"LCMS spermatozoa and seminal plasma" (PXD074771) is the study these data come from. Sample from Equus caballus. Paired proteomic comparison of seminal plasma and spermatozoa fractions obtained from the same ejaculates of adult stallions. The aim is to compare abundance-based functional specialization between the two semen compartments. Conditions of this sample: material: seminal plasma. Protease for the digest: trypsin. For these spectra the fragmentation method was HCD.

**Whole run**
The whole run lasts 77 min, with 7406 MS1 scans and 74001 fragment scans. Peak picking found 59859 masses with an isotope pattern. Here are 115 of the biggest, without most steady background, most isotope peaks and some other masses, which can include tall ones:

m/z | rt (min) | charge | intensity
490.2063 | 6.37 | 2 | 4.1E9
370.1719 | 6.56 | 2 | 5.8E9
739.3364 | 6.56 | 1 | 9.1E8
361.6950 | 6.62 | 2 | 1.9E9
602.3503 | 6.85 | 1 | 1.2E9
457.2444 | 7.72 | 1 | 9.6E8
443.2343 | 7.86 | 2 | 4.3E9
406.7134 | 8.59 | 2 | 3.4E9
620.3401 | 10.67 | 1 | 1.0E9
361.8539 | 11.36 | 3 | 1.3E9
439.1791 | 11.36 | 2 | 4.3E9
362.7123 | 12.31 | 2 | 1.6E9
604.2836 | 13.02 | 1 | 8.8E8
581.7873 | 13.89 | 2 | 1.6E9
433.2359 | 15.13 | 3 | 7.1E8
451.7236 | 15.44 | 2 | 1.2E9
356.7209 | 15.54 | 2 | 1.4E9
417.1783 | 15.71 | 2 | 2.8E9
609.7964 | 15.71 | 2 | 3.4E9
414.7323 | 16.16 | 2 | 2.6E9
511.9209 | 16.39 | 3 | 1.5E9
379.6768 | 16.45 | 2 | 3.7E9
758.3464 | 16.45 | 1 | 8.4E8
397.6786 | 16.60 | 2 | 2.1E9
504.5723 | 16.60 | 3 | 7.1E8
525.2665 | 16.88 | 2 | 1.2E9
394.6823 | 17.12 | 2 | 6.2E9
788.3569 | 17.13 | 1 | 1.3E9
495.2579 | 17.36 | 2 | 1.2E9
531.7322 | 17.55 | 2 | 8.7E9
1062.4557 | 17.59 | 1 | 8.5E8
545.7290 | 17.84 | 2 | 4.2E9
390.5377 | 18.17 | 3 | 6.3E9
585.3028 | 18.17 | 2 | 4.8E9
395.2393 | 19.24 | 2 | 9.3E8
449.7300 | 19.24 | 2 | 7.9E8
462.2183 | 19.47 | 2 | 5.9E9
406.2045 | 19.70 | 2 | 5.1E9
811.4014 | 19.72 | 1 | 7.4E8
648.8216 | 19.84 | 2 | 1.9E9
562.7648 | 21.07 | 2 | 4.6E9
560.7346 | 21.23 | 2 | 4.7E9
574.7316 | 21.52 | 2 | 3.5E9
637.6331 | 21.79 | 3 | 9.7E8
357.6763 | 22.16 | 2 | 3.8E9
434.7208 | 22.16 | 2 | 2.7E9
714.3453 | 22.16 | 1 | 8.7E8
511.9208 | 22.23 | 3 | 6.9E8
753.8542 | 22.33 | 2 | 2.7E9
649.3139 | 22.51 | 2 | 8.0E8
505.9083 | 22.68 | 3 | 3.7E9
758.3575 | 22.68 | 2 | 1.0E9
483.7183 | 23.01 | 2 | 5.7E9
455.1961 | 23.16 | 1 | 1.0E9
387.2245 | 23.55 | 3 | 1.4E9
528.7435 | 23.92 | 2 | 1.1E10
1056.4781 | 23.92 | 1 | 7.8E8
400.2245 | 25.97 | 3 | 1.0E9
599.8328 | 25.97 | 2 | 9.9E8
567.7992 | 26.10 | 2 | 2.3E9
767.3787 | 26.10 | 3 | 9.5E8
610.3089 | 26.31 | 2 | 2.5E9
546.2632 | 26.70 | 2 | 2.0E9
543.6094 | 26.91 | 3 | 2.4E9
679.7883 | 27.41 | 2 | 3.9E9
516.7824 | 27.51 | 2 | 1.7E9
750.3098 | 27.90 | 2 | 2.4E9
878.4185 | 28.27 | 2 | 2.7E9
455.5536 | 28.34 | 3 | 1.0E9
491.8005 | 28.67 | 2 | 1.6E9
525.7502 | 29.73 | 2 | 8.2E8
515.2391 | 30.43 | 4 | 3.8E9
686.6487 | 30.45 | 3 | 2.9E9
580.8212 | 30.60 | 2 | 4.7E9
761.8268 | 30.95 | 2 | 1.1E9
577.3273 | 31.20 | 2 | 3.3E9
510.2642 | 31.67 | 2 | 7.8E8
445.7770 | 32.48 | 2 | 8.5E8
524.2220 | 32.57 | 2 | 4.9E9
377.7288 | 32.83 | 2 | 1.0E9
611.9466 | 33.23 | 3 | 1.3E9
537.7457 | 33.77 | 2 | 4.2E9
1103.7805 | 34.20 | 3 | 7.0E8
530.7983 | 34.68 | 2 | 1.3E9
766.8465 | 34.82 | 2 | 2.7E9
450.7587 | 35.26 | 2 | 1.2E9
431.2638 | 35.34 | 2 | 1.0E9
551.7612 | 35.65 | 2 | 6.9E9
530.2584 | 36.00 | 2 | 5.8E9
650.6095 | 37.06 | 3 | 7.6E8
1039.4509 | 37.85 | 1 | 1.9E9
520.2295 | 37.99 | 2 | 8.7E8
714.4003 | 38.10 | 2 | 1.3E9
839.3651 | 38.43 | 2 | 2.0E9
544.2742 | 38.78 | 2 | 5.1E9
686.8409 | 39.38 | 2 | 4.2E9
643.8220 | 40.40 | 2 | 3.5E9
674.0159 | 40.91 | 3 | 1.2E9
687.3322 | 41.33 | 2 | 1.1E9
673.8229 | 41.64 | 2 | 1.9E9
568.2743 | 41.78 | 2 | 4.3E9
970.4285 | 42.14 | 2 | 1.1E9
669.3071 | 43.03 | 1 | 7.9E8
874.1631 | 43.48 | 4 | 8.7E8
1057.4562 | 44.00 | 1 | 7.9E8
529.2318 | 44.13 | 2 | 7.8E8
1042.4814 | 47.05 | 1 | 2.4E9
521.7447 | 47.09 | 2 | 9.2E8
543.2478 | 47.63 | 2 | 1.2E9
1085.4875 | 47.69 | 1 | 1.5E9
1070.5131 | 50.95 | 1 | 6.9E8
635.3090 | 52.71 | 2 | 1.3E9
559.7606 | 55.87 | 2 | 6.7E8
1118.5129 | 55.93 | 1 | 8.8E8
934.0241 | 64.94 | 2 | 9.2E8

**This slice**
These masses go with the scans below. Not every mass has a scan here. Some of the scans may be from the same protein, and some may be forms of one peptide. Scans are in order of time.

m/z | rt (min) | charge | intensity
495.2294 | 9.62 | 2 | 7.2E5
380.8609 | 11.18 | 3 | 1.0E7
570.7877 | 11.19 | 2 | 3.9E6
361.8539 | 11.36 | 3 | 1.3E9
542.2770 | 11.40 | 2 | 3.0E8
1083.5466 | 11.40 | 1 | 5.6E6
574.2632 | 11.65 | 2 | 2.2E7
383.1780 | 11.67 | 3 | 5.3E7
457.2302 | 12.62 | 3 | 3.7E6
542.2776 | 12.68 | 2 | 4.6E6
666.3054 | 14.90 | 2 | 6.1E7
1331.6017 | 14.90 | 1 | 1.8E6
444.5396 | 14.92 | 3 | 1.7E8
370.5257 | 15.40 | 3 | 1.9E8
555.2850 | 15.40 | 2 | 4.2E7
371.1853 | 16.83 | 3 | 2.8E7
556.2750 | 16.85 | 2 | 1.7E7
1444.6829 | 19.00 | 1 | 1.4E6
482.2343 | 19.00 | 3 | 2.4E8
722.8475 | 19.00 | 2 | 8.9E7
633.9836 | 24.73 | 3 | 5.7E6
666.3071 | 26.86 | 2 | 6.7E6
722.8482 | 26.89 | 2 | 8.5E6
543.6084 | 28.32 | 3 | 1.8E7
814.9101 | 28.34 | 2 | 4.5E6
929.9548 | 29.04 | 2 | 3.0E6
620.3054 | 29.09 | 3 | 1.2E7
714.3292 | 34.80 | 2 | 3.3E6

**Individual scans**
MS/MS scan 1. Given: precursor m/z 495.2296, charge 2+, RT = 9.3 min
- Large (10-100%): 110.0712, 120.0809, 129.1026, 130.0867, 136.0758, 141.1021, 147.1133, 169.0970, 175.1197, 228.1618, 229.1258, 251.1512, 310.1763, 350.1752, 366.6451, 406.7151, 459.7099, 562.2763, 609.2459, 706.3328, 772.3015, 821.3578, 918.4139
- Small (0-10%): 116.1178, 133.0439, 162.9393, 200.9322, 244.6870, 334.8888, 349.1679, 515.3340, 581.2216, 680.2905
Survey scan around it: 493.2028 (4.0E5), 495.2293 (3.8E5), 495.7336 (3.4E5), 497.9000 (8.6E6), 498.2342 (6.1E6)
Possible sequences:
1) APDC[+57.0215]HVYK (prob. 0.99)
From: Kazal-like domain-containing protein (LOC102149479, A0A9L0S0X5)
Fragment ions:
459.7099 y7^2
821.3578 y6
147.1133 y1
310.1763 y2
129.1026 y1-H2O
136.0758 imm. Y
141.1021 a2
110.0712 imm. H
130.0867 y1-NH3
609.2459 internal PDC[+57.0215]HV
918.4139 y7
169.0970 b2
706.3328 y5
581.2216 b5
680.2905 b6
133.0439 imm. C(cam)

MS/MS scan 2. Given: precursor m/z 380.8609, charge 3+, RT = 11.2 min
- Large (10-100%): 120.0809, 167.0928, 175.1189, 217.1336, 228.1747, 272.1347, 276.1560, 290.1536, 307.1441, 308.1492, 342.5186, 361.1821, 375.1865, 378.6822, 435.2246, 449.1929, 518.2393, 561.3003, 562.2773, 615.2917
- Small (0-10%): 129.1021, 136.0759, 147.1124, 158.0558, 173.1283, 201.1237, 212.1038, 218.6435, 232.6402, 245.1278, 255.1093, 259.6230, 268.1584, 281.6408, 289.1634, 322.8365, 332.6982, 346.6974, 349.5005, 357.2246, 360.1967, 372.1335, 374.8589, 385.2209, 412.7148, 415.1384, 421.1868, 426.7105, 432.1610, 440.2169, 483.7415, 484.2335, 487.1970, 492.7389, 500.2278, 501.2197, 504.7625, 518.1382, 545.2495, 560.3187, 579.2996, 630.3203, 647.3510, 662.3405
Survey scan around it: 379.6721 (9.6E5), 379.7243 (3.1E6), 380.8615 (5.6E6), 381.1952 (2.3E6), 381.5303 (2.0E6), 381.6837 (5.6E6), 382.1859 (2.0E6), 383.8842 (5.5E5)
Possible sequences:
1) DRLH[+57.0215]LC[+57.0215]NR (prob. 0.90)
From: Kazal-like domain-containing protein (LOC102149479, A0A9L0S0X5)
Fragment ions:
290.1536 b4^2
562.2773 y4
449.1929 y3
342.5186 y7^3
375.1865 p-NH3^3
435.2246 y6^2
272.1347 b2
175.1189 y1
378.6822 y5^2
385.2209 b3
255.1093 b2-NH3
289.1634 y2
426.7105 b6^2
374.8589 p-H2O^3
504.7625 y7-NH3^2
357.2246 a3
545.2495 y4-NH3
579.2996 b4
346.6974 b5^2
281.6408 y4^2

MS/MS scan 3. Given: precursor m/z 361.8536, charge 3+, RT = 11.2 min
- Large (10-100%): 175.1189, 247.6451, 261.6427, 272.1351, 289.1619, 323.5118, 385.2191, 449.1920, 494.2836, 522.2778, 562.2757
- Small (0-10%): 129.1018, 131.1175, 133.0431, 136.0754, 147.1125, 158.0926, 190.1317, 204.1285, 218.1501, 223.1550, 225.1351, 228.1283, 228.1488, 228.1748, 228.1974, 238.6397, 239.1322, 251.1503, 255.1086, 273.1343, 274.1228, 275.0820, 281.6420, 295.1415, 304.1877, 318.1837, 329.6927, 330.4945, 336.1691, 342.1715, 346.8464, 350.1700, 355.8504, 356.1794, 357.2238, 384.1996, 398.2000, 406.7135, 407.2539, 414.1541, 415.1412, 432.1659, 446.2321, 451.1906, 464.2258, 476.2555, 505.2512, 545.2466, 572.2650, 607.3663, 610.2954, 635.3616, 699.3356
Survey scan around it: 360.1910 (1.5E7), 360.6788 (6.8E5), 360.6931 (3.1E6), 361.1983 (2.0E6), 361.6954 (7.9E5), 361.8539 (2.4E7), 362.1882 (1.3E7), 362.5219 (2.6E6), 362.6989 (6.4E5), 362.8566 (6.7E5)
Compared with scan 2, this peptide measures about 57.02 Da lighter. Shared peaks include that scan's b2, b3, y1, y2, y3, y4 and y4^2. Shifted by that mass, divided by the ion's charge: that scan's b4 to 522.2778, b4^2 to 261.6427, b5^2 to 318.1837, b6^2 to 398.2000, y5^2 to 350.1700.
Possible sequences:
1) DRLHLC[+57.0215]NR (prob. 0.99)
From: Kazal-like domain-containing protein (LOC102149479, A0A9L0S0X5)
Fragment ions:
449.1920 y3
522.2778 b4
562.2757 y4
272.1351 b2
261.6427 b4^2
323.5118 y7^3
385.2191 b3
175.1189 y1
289.1619 y2
494.2836 a4
281.6420 y4^2
356.1794 p-NH3^3
350.1700 y5^2
255.1086 b2-NH3
432.1659 y3-NH3
357.2238 a3
133.0431 imm. C(cam)
635.3616 b5
407.2539 internal RLH
398.2000 b6^2
545.2466 y4-NH3
406.7135 y6^2
505.2512 b4-NH3
607.3663 a5
275.0820 internal C[+57.0215]N
355.8504 p-H2O^3
699.3356 y5
251.1503 internal LH
476.2555 y7-NH3^2
318.1837 b5^2
274.1228 internal LC[+57.0215]
158.0926 y1-NH3
223.1550 internal LH-CO

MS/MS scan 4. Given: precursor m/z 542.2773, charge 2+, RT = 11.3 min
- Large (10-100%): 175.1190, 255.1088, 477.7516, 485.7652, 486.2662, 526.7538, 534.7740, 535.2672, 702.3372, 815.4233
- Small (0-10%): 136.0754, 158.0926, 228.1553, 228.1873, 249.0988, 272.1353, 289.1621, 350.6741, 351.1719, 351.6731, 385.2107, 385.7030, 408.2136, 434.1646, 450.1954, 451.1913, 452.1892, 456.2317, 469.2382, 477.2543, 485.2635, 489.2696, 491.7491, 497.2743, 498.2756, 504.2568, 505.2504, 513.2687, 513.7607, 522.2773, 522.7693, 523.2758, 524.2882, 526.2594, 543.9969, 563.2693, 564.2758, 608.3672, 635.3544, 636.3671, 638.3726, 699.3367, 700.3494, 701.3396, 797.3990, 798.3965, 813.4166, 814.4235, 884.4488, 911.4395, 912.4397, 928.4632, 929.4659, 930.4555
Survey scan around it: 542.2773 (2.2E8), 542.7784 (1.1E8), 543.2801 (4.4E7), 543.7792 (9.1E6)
The same neutral mass as scan 3, at another charge and at about the same time. Recurring here: that scan's b2, b4, y1, y2 and y5.
Possible sequences:
1) DRLHLC[+57.0215]NR (prob. 0.90)
From: Kazal-like domain-containing protein (LOC102149479, A0A9L0S0X5)
Fragment ions:
175.1190 y1
255.1088 b2-NH3
272.1353 b2
505.2504 b4-NH3
522.2773 b4
158.0926 y1-NH3
289.1621 y2
699.3367 y5

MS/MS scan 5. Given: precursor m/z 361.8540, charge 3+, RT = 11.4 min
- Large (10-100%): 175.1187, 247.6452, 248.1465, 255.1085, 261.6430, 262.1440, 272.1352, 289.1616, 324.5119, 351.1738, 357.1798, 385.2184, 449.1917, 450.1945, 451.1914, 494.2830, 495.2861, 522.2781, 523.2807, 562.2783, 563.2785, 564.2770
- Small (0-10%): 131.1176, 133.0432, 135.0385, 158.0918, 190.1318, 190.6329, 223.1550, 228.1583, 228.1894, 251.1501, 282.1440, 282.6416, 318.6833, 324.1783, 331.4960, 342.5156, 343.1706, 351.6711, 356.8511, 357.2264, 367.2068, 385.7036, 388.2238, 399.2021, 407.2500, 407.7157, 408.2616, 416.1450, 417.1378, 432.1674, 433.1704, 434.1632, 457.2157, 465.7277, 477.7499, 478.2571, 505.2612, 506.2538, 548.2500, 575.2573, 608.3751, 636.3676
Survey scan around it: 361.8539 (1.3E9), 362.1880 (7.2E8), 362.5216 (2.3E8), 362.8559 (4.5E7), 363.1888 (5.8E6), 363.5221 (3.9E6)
Same neutral mass as scan 4, at another charge and at about the same time. Shared peaks include that scan's b2, b4, y1 and y2.
Possible sequences:
1) DRLHLC[+57.0215]NR (prob. 0.99)
From: Kazal-like domain-containing protein (LOC102149479, A0A9L0S0X5)
Fragment ions:
522.2781 b4
272.1352 b2
449.1917 y3
175.1187 y1
289.1616 y2
255.1085 b2-NH3
385.2184 b3
261.6430 b4^2
562.2783 y4
494.2830 a4
357.2264 a3
133.0432 imm. C(cam)
432.1674 y3-NH3
158.0918 y1-NH3
407.2500 internal RLH
367.2068 b3-H2O

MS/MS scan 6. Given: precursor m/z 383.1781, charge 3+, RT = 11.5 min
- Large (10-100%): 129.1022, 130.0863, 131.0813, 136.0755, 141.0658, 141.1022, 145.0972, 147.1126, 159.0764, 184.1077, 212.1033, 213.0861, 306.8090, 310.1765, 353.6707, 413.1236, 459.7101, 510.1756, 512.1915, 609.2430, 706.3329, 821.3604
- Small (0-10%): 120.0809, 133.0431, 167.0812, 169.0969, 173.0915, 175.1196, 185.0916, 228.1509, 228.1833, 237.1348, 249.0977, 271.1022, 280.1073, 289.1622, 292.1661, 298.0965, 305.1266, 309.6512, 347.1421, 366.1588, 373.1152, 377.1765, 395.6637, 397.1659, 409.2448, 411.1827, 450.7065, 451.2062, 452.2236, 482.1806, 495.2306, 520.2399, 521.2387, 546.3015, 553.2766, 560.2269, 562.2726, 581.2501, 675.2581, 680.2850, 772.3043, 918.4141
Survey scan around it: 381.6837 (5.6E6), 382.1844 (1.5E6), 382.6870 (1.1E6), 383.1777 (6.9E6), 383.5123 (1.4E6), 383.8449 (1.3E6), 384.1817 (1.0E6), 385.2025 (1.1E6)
Relative to scan 1, the neutral mass is about 158.07 Da heavier. Recurring here: that scan's y1, y2, y5, y6, y7 and y7^2.
Possible sequences:
1) GTAPDC[+57.0215]HVYK (prob. 0.99)
From: Kazal-like domain-containing protein (LOC102149479, A0A9L0S0X5)
Fragment ions:
459.7101 y7^2
821.3604 y6
141.0658 b2-H2O
131.0813 a2
147.1126 y1
310.1765 y2
159.0764 b2
129.1022 y1-H2O
212.1033 b3-H2O
609.2430 internal PDC[+57.0215]HV
510.1756 internal PDC[+57.0215]H
130.0863 y1-NH3
136.0755 imm. Y
706.3329 y5
145.0972 internal TA-CO
306.8090 y7^3
141.1022 internal AP-CO
512.1915 internal DC[+57.0215]HV
413.1236 internal DC[+57.0215]H
353.6707 y5^2
213.0861 internal PD
772.3043 internal PDC[+57.0215]HVY
409.2448 y3
495.2306 y8^2
185.0916 internal PD-CO
397.1659 internal C[+57.0215]HV
411.1827 y6^2
918.4141 y7
298.0965 internal C[+57.0215]H
373.1152 internal PDC[+57.0215]
546.3015 y4
173.0915 internal TA
451.2062 y7-H2O^2 iso1
377.1765 p-H2O^3
450.7065 y7-H2O^2
169.0969 internal AP
237.1348 internal HV
560.2269 internal C[+57.0215]HVY
292.1661 y2-H2O
133.0431 imm. C(cam)

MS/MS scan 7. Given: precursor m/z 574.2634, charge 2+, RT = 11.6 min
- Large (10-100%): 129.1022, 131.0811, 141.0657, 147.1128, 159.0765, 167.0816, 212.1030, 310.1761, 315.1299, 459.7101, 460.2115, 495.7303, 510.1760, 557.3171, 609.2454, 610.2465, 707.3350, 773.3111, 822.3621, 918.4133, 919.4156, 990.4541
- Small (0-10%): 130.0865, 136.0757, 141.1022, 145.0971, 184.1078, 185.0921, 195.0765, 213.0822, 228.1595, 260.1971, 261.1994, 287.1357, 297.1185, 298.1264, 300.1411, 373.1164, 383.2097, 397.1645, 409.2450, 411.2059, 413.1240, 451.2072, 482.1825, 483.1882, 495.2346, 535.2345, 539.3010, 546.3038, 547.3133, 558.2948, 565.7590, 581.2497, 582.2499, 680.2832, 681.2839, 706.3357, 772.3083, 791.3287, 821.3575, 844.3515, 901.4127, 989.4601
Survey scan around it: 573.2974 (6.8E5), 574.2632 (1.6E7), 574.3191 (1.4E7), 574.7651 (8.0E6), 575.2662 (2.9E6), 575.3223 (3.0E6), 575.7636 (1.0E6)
Same neutral mass as scan 6, at another charge and at about the same time. Recurring here: that scan's y2, y3, y4, y5, y6, y7, y7^2 and y8^2.
Possible sequences:
1) GTAPDC[+57.0215]HVYK (prob. 0.99)
From: Kazal-like domain-containing protein (LOC102149479, A0A9L0S0X5)
Fragment ions:
141.0657 b2-H2O
212.1030 b3-H2O
459.7101 y7^2
147.1128 y1
159.0765 b2
609.2454 internal PDC[+57.0215]HV
918.4133 y7
310.1761 y2
129.1022 y1-H2O
131.0811 a2
510.1760 internal PDC[+57.0215]H
706.3357 y5
821.3575 y6
130.0865 y1-NH3
136.0757 imm. Y
772.3083 internal PDC[+57.0215]HVY
397.1645 internal C[+57.0215]HV
495.2346 y8^2
546.3038 y4
409.2450 y3
373.1164 internal PDC[+57.0215]
989.4601 y8
413.1240 internal DC[+57.0215]H

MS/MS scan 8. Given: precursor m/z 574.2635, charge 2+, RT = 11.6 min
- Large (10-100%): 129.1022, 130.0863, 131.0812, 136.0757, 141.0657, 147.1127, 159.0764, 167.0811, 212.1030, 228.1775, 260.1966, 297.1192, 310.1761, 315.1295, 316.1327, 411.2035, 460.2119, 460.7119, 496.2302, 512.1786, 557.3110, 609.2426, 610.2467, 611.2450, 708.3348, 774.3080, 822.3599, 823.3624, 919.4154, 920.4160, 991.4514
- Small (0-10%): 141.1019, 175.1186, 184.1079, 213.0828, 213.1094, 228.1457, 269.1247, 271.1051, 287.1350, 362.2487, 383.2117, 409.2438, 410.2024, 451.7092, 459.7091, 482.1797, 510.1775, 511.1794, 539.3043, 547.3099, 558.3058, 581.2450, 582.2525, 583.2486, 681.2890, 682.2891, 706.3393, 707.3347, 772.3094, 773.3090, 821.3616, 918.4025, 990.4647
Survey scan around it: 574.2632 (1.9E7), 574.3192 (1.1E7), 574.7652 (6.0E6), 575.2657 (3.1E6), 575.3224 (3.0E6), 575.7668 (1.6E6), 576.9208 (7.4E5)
The same neutral mass as scan 6, in a different charge state and at about the same time. The peaks in common include that scan's b2, y1, y2, y3, y5, y6 and y7^2.
Possible sequences:
1) GTAPDC[+57.0215]HVYK (prob. 0.99)
From: Kazal-like domain-containing protein (LOC102149479, A0A9L0S0X5)
Fragment ions:
141.0657 b2-H2O
212.1030 b3-H2O
147.1127 y1
129.1022 y1-H2O
159.0764 b2
310.1761 y2
131.0812 a2
136.0757 imm. Y
130.0863 y1-NH3
609.2426 internal PDC[+57.0215]HV
459.7091 y7^2
510.1775 internal PDC[+57.0215]H
821.3616 y6
409.2438 y3
706.3393 y5
772.3094 internal PDC[+57.0215]HVY

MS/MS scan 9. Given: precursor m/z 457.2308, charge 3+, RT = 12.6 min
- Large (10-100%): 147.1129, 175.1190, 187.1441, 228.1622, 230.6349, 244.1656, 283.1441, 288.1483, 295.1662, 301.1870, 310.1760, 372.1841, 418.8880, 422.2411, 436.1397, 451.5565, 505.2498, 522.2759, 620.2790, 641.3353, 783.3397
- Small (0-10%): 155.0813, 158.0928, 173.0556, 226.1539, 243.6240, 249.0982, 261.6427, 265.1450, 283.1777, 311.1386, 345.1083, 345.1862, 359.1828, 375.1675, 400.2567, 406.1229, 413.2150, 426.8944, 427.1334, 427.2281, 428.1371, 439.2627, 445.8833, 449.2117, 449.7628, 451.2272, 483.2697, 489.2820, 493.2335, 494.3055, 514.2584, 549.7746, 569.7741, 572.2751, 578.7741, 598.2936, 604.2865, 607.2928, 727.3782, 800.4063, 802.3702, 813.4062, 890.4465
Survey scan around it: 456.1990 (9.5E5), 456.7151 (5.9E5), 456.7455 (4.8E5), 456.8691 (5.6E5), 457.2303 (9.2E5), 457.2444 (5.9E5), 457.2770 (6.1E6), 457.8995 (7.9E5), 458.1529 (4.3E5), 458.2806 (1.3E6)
Relative to scan 2, the neutral mass is about 229.11 Da heavier. Recurring here: that scan's y1. Moved by the same mass, divided by the ion's charge: that scan's y5^2 to 493.2335 (y7^2 here), y6^2 to 549.7746 (y8^2 here), y7^3 to 418.8880 (y9^3 here).
Possible sequences:
1) DRLHLC[+57.0215]N[+0.9840]RER (prob. 0.95)
From: Kazal-like domain-containing protein (LOC102149479, A0A9L0S0X5)
Fragment ions:
418.8880 y9^3
451.5565 p-NH3^3
175.1190 y1
288.1483 y4^2
230.6349 y3^2
522.2759 b4
505.2498 b4-NH3
549.7746 y8^2
451.2272 p-H2O^3
493.2335 y7^2
158.0928 y1-NH3
261.6427 b4^2
598.2936 b9^2

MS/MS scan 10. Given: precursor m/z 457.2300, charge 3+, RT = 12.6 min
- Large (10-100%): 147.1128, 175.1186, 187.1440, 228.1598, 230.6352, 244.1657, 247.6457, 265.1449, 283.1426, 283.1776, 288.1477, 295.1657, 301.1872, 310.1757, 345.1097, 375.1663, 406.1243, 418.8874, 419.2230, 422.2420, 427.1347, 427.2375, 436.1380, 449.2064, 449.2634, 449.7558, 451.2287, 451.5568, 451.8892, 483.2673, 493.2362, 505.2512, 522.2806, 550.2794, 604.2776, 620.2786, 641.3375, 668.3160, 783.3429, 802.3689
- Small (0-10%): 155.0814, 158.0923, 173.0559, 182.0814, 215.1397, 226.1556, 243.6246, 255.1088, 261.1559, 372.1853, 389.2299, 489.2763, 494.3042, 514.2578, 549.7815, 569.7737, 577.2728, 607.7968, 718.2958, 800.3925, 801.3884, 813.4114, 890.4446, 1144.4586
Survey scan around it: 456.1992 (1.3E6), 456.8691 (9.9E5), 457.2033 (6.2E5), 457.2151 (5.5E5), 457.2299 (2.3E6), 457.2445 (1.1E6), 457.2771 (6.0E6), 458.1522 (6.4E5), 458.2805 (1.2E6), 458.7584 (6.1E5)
Same precursor as scan 9 and at about the same time. Shared peaks include scan 9's b4, y1, y3^2, y4^2, y7^2, y8^2 and y9^3.
Possible sequences:
1) DRLHLC[+57.0215]N[+0.9840]RER (prob. 0.99)
From: Kazal-like domain-containing protein (LOC102149479, A0A9L0S0X5)
Fragment ions:
451.8892 p-NH3^3 iso1
451.5568 p-NH3^3
175.1186 y1
418.8874 y9^3
288.1477 y4^2
505.2512 b4-NH3
230.6352 y3^2
522.2806 b4
550.2794 y8^2 iso1
493.2362 y7^2
451.2287 p-H2O^3
549.7815 y8^2
158.0923 y1-NH3
718.2958 y5-NH3
255.1088 b2-NH3

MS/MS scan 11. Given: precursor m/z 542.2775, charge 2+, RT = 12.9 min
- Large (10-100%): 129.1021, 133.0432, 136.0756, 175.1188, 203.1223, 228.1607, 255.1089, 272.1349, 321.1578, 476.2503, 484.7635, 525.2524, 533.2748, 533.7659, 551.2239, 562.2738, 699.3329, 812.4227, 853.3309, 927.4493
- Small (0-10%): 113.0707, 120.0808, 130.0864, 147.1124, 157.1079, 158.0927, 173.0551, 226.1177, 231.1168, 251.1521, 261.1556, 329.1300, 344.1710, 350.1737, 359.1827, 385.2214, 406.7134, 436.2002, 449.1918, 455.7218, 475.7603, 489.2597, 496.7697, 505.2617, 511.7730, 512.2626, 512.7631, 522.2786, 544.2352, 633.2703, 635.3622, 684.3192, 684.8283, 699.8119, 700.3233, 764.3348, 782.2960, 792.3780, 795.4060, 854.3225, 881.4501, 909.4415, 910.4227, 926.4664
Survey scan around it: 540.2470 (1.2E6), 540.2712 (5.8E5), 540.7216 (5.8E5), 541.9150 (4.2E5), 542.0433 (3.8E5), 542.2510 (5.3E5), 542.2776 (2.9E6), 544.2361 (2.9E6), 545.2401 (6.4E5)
The same neutral mass as scan 5, at another charge, but 2 min later. Recurring here: that scan's b2, b3, b4, y1, y3 and y4.
Possible sequences:
1) DRLHLC[+57.0215]NR (prob. 0.99)
From: Kazal-like domain-containing protein (LOC102149479, A0A9L0S0X5)
Fragment ions:
484.7635 y7^2
533.7659 p-NH3^2
175.1188 y1
255.1089 b2-NH3
812.4227 y6
533.2748 p-H2O^2
133.0432 imm. C(cam)
562.2738 y4
272.1349 b2
699.3329 y5
476.2503 y7-NH3^2
158.0927 y1-NH3
350.1737 y5^2
522.2786 b4
449.1918 y3
909.4415 b7
635.3622 b5
251.1521 internal LH
406.7134 y6^2
385.2214 b3
795.4060 b6
157.1079 y1-H2O

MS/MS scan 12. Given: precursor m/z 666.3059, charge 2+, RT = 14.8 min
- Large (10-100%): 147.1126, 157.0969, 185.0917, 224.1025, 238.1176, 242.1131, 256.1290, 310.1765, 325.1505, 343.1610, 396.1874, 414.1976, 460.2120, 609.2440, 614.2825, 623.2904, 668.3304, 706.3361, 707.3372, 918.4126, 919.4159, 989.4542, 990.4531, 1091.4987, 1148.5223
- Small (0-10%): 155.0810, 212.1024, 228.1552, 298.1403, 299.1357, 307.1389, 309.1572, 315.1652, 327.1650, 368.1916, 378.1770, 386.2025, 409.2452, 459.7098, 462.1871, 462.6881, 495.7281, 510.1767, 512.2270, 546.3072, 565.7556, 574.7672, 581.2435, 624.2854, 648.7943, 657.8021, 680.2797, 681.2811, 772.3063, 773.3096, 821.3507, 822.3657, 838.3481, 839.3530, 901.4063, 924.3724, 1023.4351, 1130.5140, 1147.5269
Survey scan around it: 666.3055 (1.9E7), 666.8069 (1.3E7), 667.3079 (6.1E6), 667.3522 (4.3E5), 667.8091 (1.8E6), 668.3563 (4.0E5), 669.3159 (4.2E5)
Relative to scan 6, this peptide measures about 184.08 Da heavier. The peaks in common include that scan's y1, y2, y3, y4, y5, y7 and y7^2. Moved by the same mass: that scan's b2 to 343.1610 (b4 here).
Possible sequences:
1) SPGTAPDC[+57.0215]HVYK (prob. 0.99)
From: Kazal-like domain-containing protein (LOC102149479, A0A9L0S0X5)
Fragment ions:
918.4126 y7
157.0969 a2
185.0917 b2
310.1765 y2
396.1874 b5-H2O
242.1131 b3
609.2440 internal PDC[+57.0215]HV
325.1505 b4-H2O
343.1610 b4
414.1976 b5
989.4542 y8
238.1176 internal PGT-H2O
224.1025 b3-H2O
256.1290 internal PGT
147.1126 y1
614.2825 y11-NH3^2
706.3361 y5
155.0810 internal PG
510.1767 internal PDC[+57.0215]H
327.1650 internal PGTA
772.3063 internal PDC[+57.0215]HVY
459.7098 y7^2
1147.5269 y10
386.2025 a5
315.1652 a4
546.3072 y4
409.2452 y3
462.1871 b9^2
565.7556 y10-NH3^2

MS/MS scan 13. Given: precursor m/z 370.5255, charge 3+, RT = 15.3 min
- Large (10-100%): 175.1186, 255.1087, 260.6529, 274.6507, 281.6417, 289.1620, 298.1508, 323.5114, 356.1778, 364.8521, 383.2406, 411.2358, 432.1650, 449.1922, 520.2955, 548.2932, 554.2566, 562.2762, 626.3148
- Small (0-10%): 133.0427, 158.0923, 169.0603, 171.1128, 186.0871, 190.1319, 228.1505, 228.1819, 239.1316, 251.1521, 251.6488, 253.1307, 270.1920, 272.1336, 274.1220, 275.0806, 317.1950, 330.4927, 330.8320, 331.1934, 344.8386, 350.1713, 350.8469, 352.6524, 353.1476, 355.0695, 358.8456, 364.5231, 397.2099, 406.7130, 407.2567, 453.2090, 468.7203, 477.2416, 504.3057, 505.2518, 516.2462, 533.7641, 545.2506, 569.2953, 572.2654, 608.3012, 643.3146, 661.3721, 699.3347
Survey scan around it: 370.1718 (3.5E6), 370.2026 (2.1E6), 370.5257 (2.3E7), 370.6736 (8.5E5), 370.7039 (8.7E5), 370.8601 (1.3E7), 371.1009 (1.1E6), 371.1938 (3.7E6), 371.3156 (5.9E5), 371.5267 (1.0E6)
Relative to scan 11, the neutral mass is about 26.01 Da heavier. Recurring here: that scan's y1, y3, y4, y5, y5^2 and y6^2. Shifted by that mass: that scan's b2 to 298.1508, b3 to 411.2358, b4 to 548.2932, b5 to 661.3721.
Possible sequences:
1) [+26.0157]-DRLHLC[+57.0215]NR (prob. 0.85)
From: Kazal-like domain-containing protein (LOC102149479, A0A9L0S0X5)
Fragment ions:
449.1922 y3
562.2762 y4
548.2932 b4
323.5114 y7^3
274.6507 b4^2
411.2358 b3
298.1508 b2
289.1620 y2
175.1186 y1
281.6417 y4^2
520.2955 a4
364.8521 p-NH3^3
432.1650 y3-NH3
383.2406 a3
350.1713 y5^2
364.5231 p-H2O^3
272.1336 y2-NH3
661.3721 b5
699.3347 y5
545.2506 y4-NH3
406.7130 y6^2
133.0427 imm. C(cam)
274.1220 internal LC[+57.0215]
158.0923 y1-NH3
331.1934 b5^2
270.1920 internal RL
275.0806 internal C[+57.0215]N
251.1521 internal LH

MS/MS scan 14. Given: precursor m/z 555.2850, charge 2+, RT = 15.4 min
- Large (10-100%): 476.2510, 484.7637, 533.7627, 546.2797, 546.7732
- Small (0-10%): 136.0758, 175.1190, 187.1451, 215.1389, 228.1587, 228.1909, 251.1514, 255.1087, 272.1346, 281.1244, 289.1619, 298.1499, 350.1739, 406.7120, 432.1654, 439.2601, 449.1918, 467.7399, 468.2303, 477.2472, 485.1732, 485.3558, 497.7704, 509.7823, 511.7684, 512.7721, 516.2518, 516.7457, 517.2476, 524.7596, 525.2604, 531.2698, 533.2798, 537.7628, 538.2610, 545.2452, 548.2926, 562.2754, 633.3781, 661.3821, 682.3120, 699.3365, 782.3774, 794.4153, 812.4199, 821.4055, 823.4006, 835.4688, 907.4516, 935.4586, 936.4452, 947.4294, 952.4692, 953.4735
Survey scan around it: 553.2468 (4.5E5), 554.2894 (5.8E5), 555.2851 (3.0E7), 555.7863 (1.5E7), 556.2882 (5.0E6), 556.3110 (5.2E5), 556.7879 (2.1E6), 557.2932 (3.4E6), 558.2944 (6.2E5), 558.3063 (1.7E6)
The same neutral mass as scan 13, in a different charge state and at about the same time. Recurring here: that scan's b5, y1, y2, y3, y4, y5, y5^2 and y6^2.
Possible sequences:
1) [+26.0157]-DRLHLC[+57.0215]NR (prob. 0.85)
From: Kazal-like domain-containing protein (LOC102149479, A0A9L0S0X5)
Fragment ions:
484.7637 y7^2
546.7732 p-NH3^2
546.2797 p-H2O^2
476.2510 y7-NH3^2
812.4199 y6
699.3365 y5
175.1190 y1
562.2754 y4
449.1918 y3
935.4586 b7
661.3821 b5
350.1739 y5^2
548.2926 b4
298.1499 b2
281.1244 b2-NH3
468.2303 b7^2
272.1346 y2-NH3
531.2698 b4-NH3
432.1654 y3-NH3
821.4055 b6
289.1619 y2
406.7120 y6^2
907.4516 a7
682.3120 y5-NH3
251.1514 internal LH
545.2452 y4-NH3

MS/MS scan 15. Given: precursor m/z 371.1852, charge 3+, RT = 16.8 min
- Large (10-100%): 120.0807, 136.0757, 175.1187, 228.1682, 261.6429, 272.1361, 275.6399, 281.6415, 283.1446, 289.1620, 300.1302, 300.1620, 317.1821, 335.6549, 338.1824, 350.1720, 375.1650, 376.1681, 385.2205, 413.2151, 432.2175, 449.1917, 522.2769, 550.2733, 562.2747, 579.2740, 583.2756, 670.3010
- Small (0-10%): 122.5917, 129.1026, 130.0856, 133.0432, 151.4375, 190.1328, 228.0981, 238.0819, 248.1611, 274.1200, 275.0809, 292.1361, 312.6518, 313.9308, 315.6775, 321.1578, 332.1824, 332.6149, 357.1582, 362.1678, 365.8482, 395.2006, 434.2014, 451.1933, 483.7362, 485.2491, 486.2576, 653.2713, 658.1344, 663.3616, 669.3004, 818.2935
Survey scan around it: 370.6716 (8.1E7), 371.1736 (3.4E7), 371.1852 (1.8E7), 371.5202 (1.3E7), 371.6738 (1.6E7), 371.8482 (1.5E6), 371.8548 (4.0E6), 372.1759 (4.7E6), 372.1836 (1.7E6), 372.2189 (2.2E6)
Against scan 11, this peptide measures about 27.99 Da heavier. Shared peaks include scan 11's y1, y3, y4 and y5^2. Moved by the same mass: that scan's b2 to 300.1302, b3 to 413.2151, b4 to 550.2733, b5 to 663.3616.
Possible sequences:
1) [+27.9949]-DRLHLC[+57.0215]NR (prob. 0.85)
From: Kazal-like domain-containing protein (LOC102149479, A0A9L0S0X5)
Fragment ions:
449.1917 y3
562.2747 y4
550.2733 b4
413.2151 b3
175.1187 y1
300.1302 b2
275.6399 b4^2
289.1620 y2
522.2769 a4
385.2205 a3
350.1720 y5^2
272.1361 a2
281.6415 y4^2
133.0432 imm. C(cam)
332.1824 b5^2
663.3616 b5
395.2006 b3-H2O

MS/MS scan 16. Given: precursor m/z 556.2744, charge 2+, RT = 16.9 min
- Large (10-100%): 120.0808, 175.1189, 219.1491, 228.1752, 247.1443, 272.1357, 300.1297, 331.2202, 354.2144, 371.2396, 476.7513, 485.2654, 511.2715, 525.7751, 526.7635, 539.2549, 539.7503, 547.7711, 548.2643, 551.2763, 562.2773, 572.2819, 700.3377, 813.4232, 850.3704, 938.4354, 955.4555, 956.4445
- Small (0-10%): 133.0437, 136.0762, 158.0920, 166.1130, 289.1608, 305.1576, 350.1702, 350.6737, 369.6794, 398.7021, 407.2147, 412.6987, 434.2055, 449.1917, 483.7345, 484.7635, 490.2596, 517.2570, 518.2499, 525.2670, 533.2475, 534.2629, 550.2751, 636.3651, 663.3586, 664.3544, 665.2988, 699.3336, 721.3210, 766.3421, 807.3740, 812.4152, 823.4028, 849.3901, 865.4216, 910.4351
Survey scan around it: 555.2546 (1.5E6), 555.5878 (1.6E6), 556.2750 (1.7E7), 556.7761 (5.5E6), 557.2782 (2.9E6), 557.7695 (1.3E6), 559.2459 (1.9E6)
The same neutral mass as scan 15, at another charge and at about the same time. Recurring here: scan 15's b2, b4, b5, y1, y2, y3, y4 and y5^2.
Possible sequences:
1) [+27.9949]-DRLHLC[+57.0215]NR (prob. 0.70)
From: Kazal-like domain-containing protein (LOC102149479, A0A9L0S0X5), if the peptide is right
Fragment ions:
175.1189 y1
300.1297 b2
562.2773 y4
272.1357 a2
449.1917 y3
699.3336 y5
550.2751 b4
663.3586 b5
158.0920 y1-NH3
484.7635 y7^2
812.4152 y6
133.0437 imm. C(cam)
533.2475 b4-NH3
289.1608 y2
350.1702 y5^2

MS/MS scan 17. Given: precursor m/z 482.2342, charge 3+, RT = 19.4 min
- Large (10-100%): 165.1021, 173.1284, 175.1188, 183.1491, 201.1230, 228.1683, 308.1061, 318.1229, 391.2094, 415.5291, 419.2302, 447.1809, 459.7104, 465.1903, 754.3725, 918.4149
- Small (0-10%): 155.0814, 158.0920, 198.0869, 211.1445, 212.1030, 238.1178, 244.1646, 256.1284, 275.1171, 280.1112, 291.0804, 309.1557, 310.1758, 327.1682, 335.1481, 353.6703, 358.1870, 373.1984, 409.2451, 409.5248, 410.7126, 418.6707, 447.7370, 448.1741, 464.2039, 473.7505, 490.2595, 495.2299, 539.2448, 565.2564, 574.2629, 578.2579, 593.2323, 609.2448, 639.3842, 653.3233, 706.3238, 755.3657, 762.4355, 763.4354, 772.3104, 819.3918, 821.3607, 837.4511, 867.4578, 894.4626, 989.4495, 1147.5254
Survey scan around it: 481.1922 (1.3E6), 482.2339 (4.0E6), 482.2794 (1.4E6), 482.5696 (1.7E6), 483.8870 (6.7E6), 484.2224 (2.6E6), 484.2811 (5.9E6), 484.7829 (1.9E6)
Compared with scan 12, this peptide measures about 113.08 Da heavier. Recurring here: scan 12's y2, y3, y7, y7^2, y8 and y10.
Possible sequences:
1) LSPGTAPDC[+57.0215]HVYK (prob. 0.99)
From: Kazal-like domain-containing protein (LOC102149479, A0A9L0S0X5)
Fragment ions:
173.1284 a2
918.4149 y7
415.5291 y11^3
459.7104 y7^2
201.1230 b2
353.6703 y5^2
310.1758 y2
495.2299 y8^2
989.4495 y8
821.3607 y6
1147.5254 y10
565.2564 y10-H2O^2
409.2451 y3
574.2629 y10^2

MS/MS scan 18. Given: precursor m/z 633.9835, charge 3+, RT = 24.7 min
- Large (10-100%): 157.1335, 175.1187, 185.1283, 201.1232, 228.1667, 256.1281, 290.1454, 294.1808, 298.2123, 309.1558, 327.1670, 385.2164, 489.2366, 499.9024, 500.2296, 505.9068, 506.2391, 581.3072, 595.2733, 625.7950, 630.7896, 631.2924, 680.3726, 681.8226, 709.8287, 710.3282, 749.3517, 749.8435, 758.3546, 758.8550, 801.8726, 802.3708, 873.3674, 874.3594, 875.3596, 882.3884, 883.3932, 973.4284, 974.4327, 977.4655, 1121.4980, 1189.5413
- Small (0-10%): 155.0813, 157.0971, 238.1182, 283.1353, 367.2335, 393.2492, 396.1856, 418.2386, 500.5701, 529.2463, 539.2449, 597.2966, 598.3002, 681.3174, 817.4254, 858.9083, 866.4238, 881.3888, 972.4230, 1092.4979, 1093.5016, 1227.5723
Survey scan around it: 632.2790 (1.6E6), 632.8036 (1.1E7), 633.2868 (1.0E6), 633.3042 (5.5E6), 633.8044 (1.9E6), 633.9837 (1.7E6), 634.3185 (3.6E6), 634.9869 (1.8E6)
Possible sequences:
1) ALLSPGTAPDC[+57.0215]HVYKDR (prob. 0.99)
From: Kazal-like domain-containing protein (LOC102149479, A0A9L0S0X5)
Fragment ions:
758.8550 y13^2 iso1
185.1283 b2
758.3546 y13^2
157.1335 a2
1189.5413 y9
595.2733 y9^2
290.1454 y2
802.3708 y14^2 iso1
710.3282 y12^2 iso1
175.1187 y1
201.1232 internal LS
298.2123 b3
709.8287 y12^2
801.8726 y14^2
581.3072 y4
631.2924 y10^2 iso1
327.1670 internal PGTA
256.1281 internal PGT
630.7896 y10^2
749.8435 y13-NH3^2
489.2366 y7^2
681.8226 y11^2 iso1
977.4655 y7
680.3726 y5
749.3517 y13-H2O^2
238.1182 internal PGT-H2O
681.3174 y11^2
418.2386 y3
1093.5016 y8 iso1
155.0813 internal PG
539.2449 internal PGTAPD
1092.4979 y8
367.2335 b4-H2O
817.4254 y6

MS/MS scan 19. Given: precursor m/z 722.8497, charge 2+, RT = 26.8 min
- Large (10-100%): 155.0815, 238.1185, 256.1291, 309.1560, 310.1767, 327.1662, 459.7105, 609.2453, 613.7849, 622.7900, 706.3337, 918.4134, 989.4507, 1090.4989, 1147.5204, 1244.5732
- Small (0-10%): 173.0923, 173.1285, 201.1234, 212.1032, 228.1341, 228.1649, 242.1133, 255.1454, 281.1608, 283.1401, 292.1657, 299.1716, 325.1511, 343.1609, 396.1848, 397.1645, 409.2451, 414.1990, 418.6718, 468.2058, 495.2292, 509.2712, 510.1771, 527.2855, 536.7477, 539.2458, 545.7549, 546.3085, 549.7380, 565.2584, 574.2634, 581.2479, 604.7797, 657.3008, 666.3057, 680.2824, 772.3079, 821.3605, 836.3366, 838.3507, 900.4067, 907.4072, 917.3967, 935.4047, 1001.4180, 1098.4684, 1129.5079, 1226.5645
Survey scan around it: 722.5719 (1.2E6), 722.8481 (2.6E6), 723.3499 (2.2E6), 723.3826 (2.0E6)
The same neutral mass as scan 17, in a different charge state, but 7 min later. Recurring here: scan 17's y3, y6, y7, y7^2, y8, y8^2, y10 and y10^2.
Possible sequences:
1) LSPGTAPDC[+57.0215]HVYK (prob. 0.99)
From: Kazal-like domain-containing protein (LOC102149479, A0A9L0S0X5)
Fragment ions:
918.4134 y7
622.7900 y11^2
989.4507 y8
1147.5204 y10
256.1291 internal PGT
613.7849 y11-H2O^2
327.1662 internal PGTA
310.1767 y2
155.0815 internal PG
1244.5732 y11
609.2453 internal PDC[+57.0215]HV
706.3337 y5
1090.4989 y9
459.7105 y7^2
238.1185 internal PGT-H2O
173.1285 a2
201.1234 b2
772.3079 internal PDC[+57.0215]HVY
666.3057 y12^2
536.7477 y9-H2O^2
510.1771 internal PDC[+57.0215]H
409.2451 y3
821.3605 y6
495.2292 y8^2
574.2634 y10^2
546.3085 y4
539.2458 internal PGTAPD
900.4067 y7-H2O
509.2712 b6-H2O
565.2584 y10-H2O^2
173.0923 internal TA
1129.5079 y10-H2O
657.3008 y12-H2O^2
397.1645 internal C[+57.0215]HV
343.1609 internal SPGT
292.1657 y2-H2O
545.7549 y9^2
527.2855 b6
242.1133 internal SPG
1226.5645 y11-H2O

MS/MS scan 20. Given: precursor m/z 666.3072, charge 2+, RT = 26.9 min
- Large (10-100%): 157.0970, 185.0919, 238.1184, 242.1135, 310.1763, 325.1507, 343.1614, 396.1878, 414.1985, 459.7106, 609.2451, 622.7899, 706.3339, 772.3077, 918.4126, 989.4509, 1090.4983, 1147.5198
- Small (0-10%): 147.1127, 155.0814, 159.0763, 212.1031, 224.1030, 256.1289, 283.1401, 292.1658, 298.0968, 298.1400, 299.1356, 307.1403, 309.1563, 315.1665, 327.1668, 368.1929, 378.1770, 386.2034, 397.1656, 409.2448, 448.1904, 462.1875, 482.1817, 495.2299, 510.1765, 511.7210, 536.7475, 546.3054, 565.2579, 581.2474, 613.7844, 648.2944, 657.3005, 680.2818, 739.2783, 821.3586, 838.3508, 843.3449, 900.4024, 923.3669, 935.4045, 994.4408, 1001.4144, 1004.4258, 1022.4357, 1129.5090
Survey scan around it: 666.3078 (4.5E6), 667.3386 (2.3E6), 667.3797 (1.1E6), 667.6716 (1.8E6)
The same precursor as scan 12, but 12 min later. Shared peaks include scan 12's y2, y3, y4, y5, y7, y7^2, y8 and y10.
Possible sequences:
1) SPGTAPDC[+57.0215]HVYK (prob. 0.99)
From: Kazal-like domain-containing protein (LOC102149479, A0A9L0S0X5)
Fragment ions:
918.4126 y7
157.0970 a2
1147.5198 y10
989.4509 y8
609.2451 internal PDC[+57.0215]HV
396.1878 b5-H2O
310.1763 y2
185.0919 b2
622.7899 y11^2
706.3339 y5
242.1135 b3
325.1507 b4-H2O
343.1614 b4
459.7106 y7^2
414.1985 b5
1090.4983 y9
772.3077 internal PDC[+57.0215]HVY
238.1184 internal PGT-H2O
224.1030 b3-H2O
510.1765 internal PDC[+57.0215]H
147.1127 y1
256.1289 internal PGT
613.7844 y11-H2O^2
155.0814 internal PG
327.1668 internal PGTA
821.3586 y6
462.1875 b9^2
657.3005 p-H2O^2
386.2034 a5
1022.4357 b10
923.3669 b9
409.2448 y3
546.3054 y4
1129.5090 y10-H2O
315.1665 a4
900.4024 y7-H2O
495.2299 y8^2
397.1656 internal C[+57.0215]HV
511.7210 b10^2
298.0968 internal C[+57.0215]H
536.7475 y9-H2O^2
994.4408 a10
565.2579 y10-H2O^2
159.0763 internal GT
1004.4258 b10-H2O
292.1658 y2-H2O

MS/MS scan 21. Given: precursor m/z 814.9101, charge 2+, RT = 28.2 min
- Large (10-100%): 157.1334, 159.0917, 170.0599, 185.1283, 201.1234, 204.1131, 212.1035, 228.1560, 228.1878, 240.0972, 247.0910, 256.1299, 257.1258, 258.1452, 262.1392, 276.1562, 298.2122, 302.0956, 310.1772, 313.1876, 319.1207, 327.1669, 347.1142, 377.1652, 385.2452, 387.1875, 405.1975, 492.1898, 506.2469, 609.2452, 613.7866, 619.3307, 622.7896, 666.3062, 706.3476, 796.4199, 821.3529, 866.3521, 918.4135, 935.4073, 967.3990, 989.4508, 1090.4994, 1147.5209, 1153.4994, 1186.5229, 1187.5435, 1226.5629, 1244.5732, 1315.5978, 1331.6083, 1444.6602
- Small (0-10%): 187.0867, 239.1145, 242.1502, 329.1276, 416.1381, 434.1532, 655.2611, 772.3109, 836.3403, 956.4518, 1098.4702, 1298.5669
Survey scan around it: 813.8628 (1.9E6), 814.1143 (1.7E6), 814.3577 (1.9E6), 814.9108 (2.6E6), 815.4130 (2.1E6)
Compared with scan 19, the neutral mass is about 184.12 Da heavier. Recurring here: scan 19's y2, y7, y8, y9, y10, y11, y11^2 and y12^2. Shifted by that mass: scan 19's b2 to 385.2452 (b4 here).
Possible sequences:
1) ALLSPGTAPDC[+57.0215]HVYK (prob. 0.99)
From: Kazal-like domain-containing protein (LOC102149479, A0A9L0S0X5)
Fragment ions:
918.4135 y7
1244.5732 y11
157.1334 a2
185.1283 b2
622.7896 y11^2
298.2122 b3
201.1234 internal LS
1147.5209 y10
1331.6083 y12
989.4508 y8
666.3062 y12^2
310.1772 y2
385.2452 b4
609.2452 internal PDC[+57.0215]HV
327.1669 internal PGTA
1090.4994 y9
613.7866 y11-H2O^2
256.1299 internal PGT
1226.5629 y11-H2O
772.3109 internal PDC[+57.0215]HVY

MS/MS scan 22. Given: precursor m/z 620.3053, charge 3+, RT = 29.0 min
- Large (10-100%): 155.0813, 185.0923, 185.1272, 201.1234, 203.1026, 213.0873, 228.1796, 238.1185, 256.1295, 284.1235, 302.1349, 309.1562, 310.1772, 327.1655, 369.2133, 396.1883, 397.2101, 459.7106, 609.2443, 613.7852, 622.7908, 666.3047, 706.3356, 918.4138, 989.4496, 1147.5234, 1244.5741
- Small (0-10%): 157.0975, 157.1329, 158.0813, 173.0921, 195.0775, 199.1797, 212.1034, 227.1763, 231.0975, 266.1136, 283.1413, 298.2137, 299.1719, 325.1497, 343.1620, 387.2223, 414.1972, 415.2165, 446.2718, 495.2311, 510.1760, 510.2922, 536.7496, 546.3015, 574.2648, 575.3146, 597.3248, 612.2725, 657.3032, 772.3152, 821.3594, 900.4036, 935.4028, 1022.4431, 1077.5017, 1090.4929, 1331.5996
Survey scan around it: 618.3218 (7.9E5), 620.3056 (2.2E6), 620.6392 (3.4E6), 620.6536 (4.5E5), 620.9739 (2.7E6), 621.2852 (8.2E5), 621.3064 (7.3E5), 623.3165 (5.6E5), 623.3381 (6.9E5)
Relative to scan 21, this peptide measures about 230.09 Da heavier. The peaks in common include that scan's y7, y8, y9, y10, y11, y11^2, y12 and y12^2. Moved by the same mass: that scan's b2 to 415.2165 (b4 here).
Possible sequences:
1) ETALLSPGTAPDC[+57.0215]HVYK (prob. 0.99)
From: Kazal-like domain-containing protein (LOC102149479, A0A9L0S0X5)
Fragment ions:
918.4138 y7
622.7908 y11^2
459.7106 y7^2
397.2101 b4-H2O
666.3047 y12^2
989.4496 y8
238.1185 internal PGT-H2O
284.1235 b3-H2O
213.0873 b2-H2O
185.0923 internal SP
302.1349 b3
1147.5234 y10
310.1772 y2
613.7852 y11-H2O^2
706.3356 y5
609.2443 internal PDC[+57.0215]HV
256.1295 internal PGT
1244.5741 y11
327.1655 internal PGTA
155.0813 internal PG
203.1026 a2
185.1272 internal AL
201.1234 internal LS
1090.4929 y9
157.1329 internal AL-CO
231.0975 b2
657.3032 y12-H2O^2
510.1760 internal PDC[+57.0215]H
415.2165 b4
227.1763 internal LL
821.3594 y6
157.0975 internal SP-CO
495.2311 y8^2
199.1797 internal LL-CO
536.7496 y9-H2O^2
597.3248 b6-H2O
510.2922 b5-H2O
343.1620 internal SPGT
574.2648 y10^2
387.2223 a4
1331.5996 y12
546.3015 y4
298.2137 internal ALL
173.0921 internal TA
900.4036 y7-H2O

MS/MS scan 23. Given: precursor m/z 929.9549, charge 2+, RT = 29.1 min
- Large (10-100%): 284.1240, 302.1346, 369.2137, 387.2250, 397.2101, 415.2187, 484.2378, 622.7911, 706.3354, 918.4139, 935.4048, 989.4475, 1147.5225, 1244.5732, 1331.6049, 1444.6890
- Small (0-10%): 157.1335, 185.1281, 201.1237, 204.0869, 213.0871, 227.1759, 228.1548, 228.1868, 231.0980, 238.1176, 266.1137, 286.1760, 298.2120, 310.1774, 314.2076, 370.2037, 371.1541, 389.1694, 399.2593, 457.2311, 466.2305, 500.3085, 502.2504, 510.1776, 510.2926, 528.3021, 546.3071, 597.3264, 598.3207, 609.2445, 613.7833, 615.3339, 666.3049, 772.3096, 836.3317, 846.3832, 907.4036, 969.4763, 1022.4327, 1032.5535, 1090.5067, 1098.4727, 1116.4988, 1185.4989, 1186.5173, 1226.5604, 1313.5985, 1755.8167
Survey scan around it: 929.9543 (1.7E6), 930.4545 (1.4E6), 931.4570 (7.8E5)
Same neutral mass as scan 22, in a different charge state and at about the same time. Recurring here: that scan's y7, y8, y9, y10, y11, y11^2, y12 and y12^2.
Possible sequences:
1) ETALLSPGTAPDC[+57.0215]HVYK (prob. 0.99)
From: Kazal-like domain-containing protein (LOC102149479, A0A9L0S0X5)
Fragment ions:
1244.5732 y11
1331.6049 y12
302.1346 b3
918.4139 y7
415.2187 b4
284.1240 b3-H2O
706.3354 y5
397.2101 b4-H2O
1444.6890 y13
1147.5225 y10
387.2250 a4
622.7911 y11^2
989.4475 y8
286.1760 internal TAL
213.0871 b2-H2O
597.3264 b6-H2O
528.3021 b5
310.1774 y2
1226.5604 y11-H2O
666.3049 y12^2
500.3085 a5
609.2445 internal PDC[+57.0215]HV
1313.5985 b13
615.3339 b6
510.2926 b5-H2O
185.1281 internal AL
231.0980 b2
1090.5067 y9
613.7833 y11-H2O^2
157.1335 internal AL-CO
546.3071 y4
399.2593 internal TALL
298.2120 internal ALL
314.2076 internal LLS
201.1237 internal LS
510.1776 internal PDC[+57.0215]H
227.1759 internal LL
772.3096 internal PDC[+57.0215]HVY

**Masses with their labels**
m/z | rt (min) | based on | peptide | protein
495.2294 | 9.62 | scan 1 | APDC[+57.0215]HVYK | Kazal-like domain-containing protein (A0A9L0S0X5)
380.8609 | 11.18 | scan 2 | DRLH[+57.0215]LC[+57.0215]NR | Kazal-like domain-containing protein (A0A9L0S0X5)
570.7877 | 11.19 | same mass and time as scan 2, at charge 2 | DRLH[+57.0215]LC[+57.0215]NR | Kazal-like domain-containing protein (A0A9L0S0X5)
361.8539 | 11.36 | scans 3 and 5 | DRLHLC[+57.0215]NR | Kazal-like domain-containing protein (A0A9L0S0X5)
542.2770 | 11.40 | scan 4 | DRLHLC[+57.0215]NR | Kazal-like domain-containing protein (A0A9L0S0X5)
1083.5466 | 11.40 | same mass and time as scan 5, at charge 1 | DRLHLC[+57.0215]NR | Kazal-like domain-containing protein (A0A9L0S0X5)
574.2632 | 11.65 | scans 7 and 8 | GTAPDC[+57.0215]HVYK | Kazal-like domain-containing protein (A0A9L0S0X5)
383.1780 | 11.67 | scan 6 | GTAPDC[+57.0215]HVYK | Kazal-like domain-containing protein (A0A9L0S0X5)
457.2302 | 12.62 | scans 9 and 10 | DRLHLC[+57.0215]N[+0.9840]RER | Kazal-like domain-containing protein (A0A9L0S0X5)
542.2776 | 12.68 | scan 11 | DRLHLC[+57.0215]NR | Kazal-like domain-containing protein (A0A9L0S0X5)
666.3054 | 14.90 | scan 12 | SPGTAPDC[+57.0215]HVYK | Kazal-like domain-containing protein (A0A9L0S0X5)
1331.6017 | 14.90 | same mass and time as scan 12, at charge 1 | SPGTAPDC[+57.0215]HVYK | Kazal-like domain-containing protein (A0A9L0S0X5)
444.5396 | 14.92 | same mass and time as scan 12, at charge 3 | SPGTAPDC[+57.0215]HVYK | Kazal-like domain-containing protein (A0A9L0S0X5)
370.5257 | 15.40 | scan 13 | [+26.0157]-DRLHLC[+57.0215]NR | Kazal-like domain-containing protein (A0A9L0S0X5)
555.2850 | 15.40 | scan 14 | [+26.0157]-DRLHLC[+57.0215]NR | Kazal-like domain-containing protein (A0A9L0S0X5)
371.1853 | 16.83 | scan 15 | [+27.9949]-DRLHLC[+57.0215]NR | Kazal-like domain-containing protein (A0A9L0S0X5)
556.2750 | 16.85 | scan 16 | [+27.9949]-DRLHLC[+57.0215]NR (uncertain) | Kazal-like domain-containing protein (A0A9L0S0X5), if the peptide is right
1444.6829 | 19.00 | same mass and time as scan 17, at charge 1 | LSPGTAPDC[+57.0215]HVYK | Kazal-like domain-containing protein (A0A9L0S0X5)
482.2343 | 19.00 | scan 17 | LSPGTAPDC[+57.0215]HVYK | Kazal-like domain-containing protein (A0A9L0S0X5)
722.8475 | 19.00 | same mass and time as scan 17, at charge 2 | LSPGTAPDC[+57.0215]HVYK | Kazal-like domain-containing protein (A0A9L0S0X5)
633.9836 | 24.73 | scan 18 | ALLSPGTAPDC[+57.0215]HVYKDR | Kazal-like domain-containing protein (A0A9L0S0X5)
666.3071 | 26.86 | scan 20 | SPGTAPDC[+57.0215]HVYK | Kazal-like domain-containing protein (A0A9L0S0X5)
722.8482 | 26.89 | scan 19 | LSPGTAPDC[+57.0215]HVYK | Kazal-like domain-containing protein (A0A9L0S0X5)
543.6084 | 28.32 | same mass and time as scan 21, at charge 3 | ALLSPGTAPDC[+57.0215]HVYK | Kazal-like domain-containing protein (A0A9L0S0X5)
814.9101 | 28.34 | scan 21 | ALLSPGTAPDC[+57.0215]HVYK | Kazal-like domain-containing protein (A0A9L0S0X5)
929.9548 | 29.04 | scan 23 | ETALLSPGTAPDC[+57.0215]HVYK | Kazal-like domain-containing protein (A0A9L0S0X5)
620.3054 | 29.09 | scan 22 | ETALLSPGTAPDC[+57.0215]HVYK | Kazal-like domain-containing protein (A0A9L0S0X5)
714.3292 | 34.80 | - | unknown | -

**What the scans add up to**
- Scans 1, 2, 3, 4, 5, 6, 7, 8, 9, 10, 11, 12, 13, 14, 15, 17, 18, 19, 20, 21, 22 and 23: 9 peptides of Kazal-like domain-containing protein (LOC102149479, A0A9L0S0X5). These scans cover residues 23-49 of its 85 residues. Scan 16 may belong here too.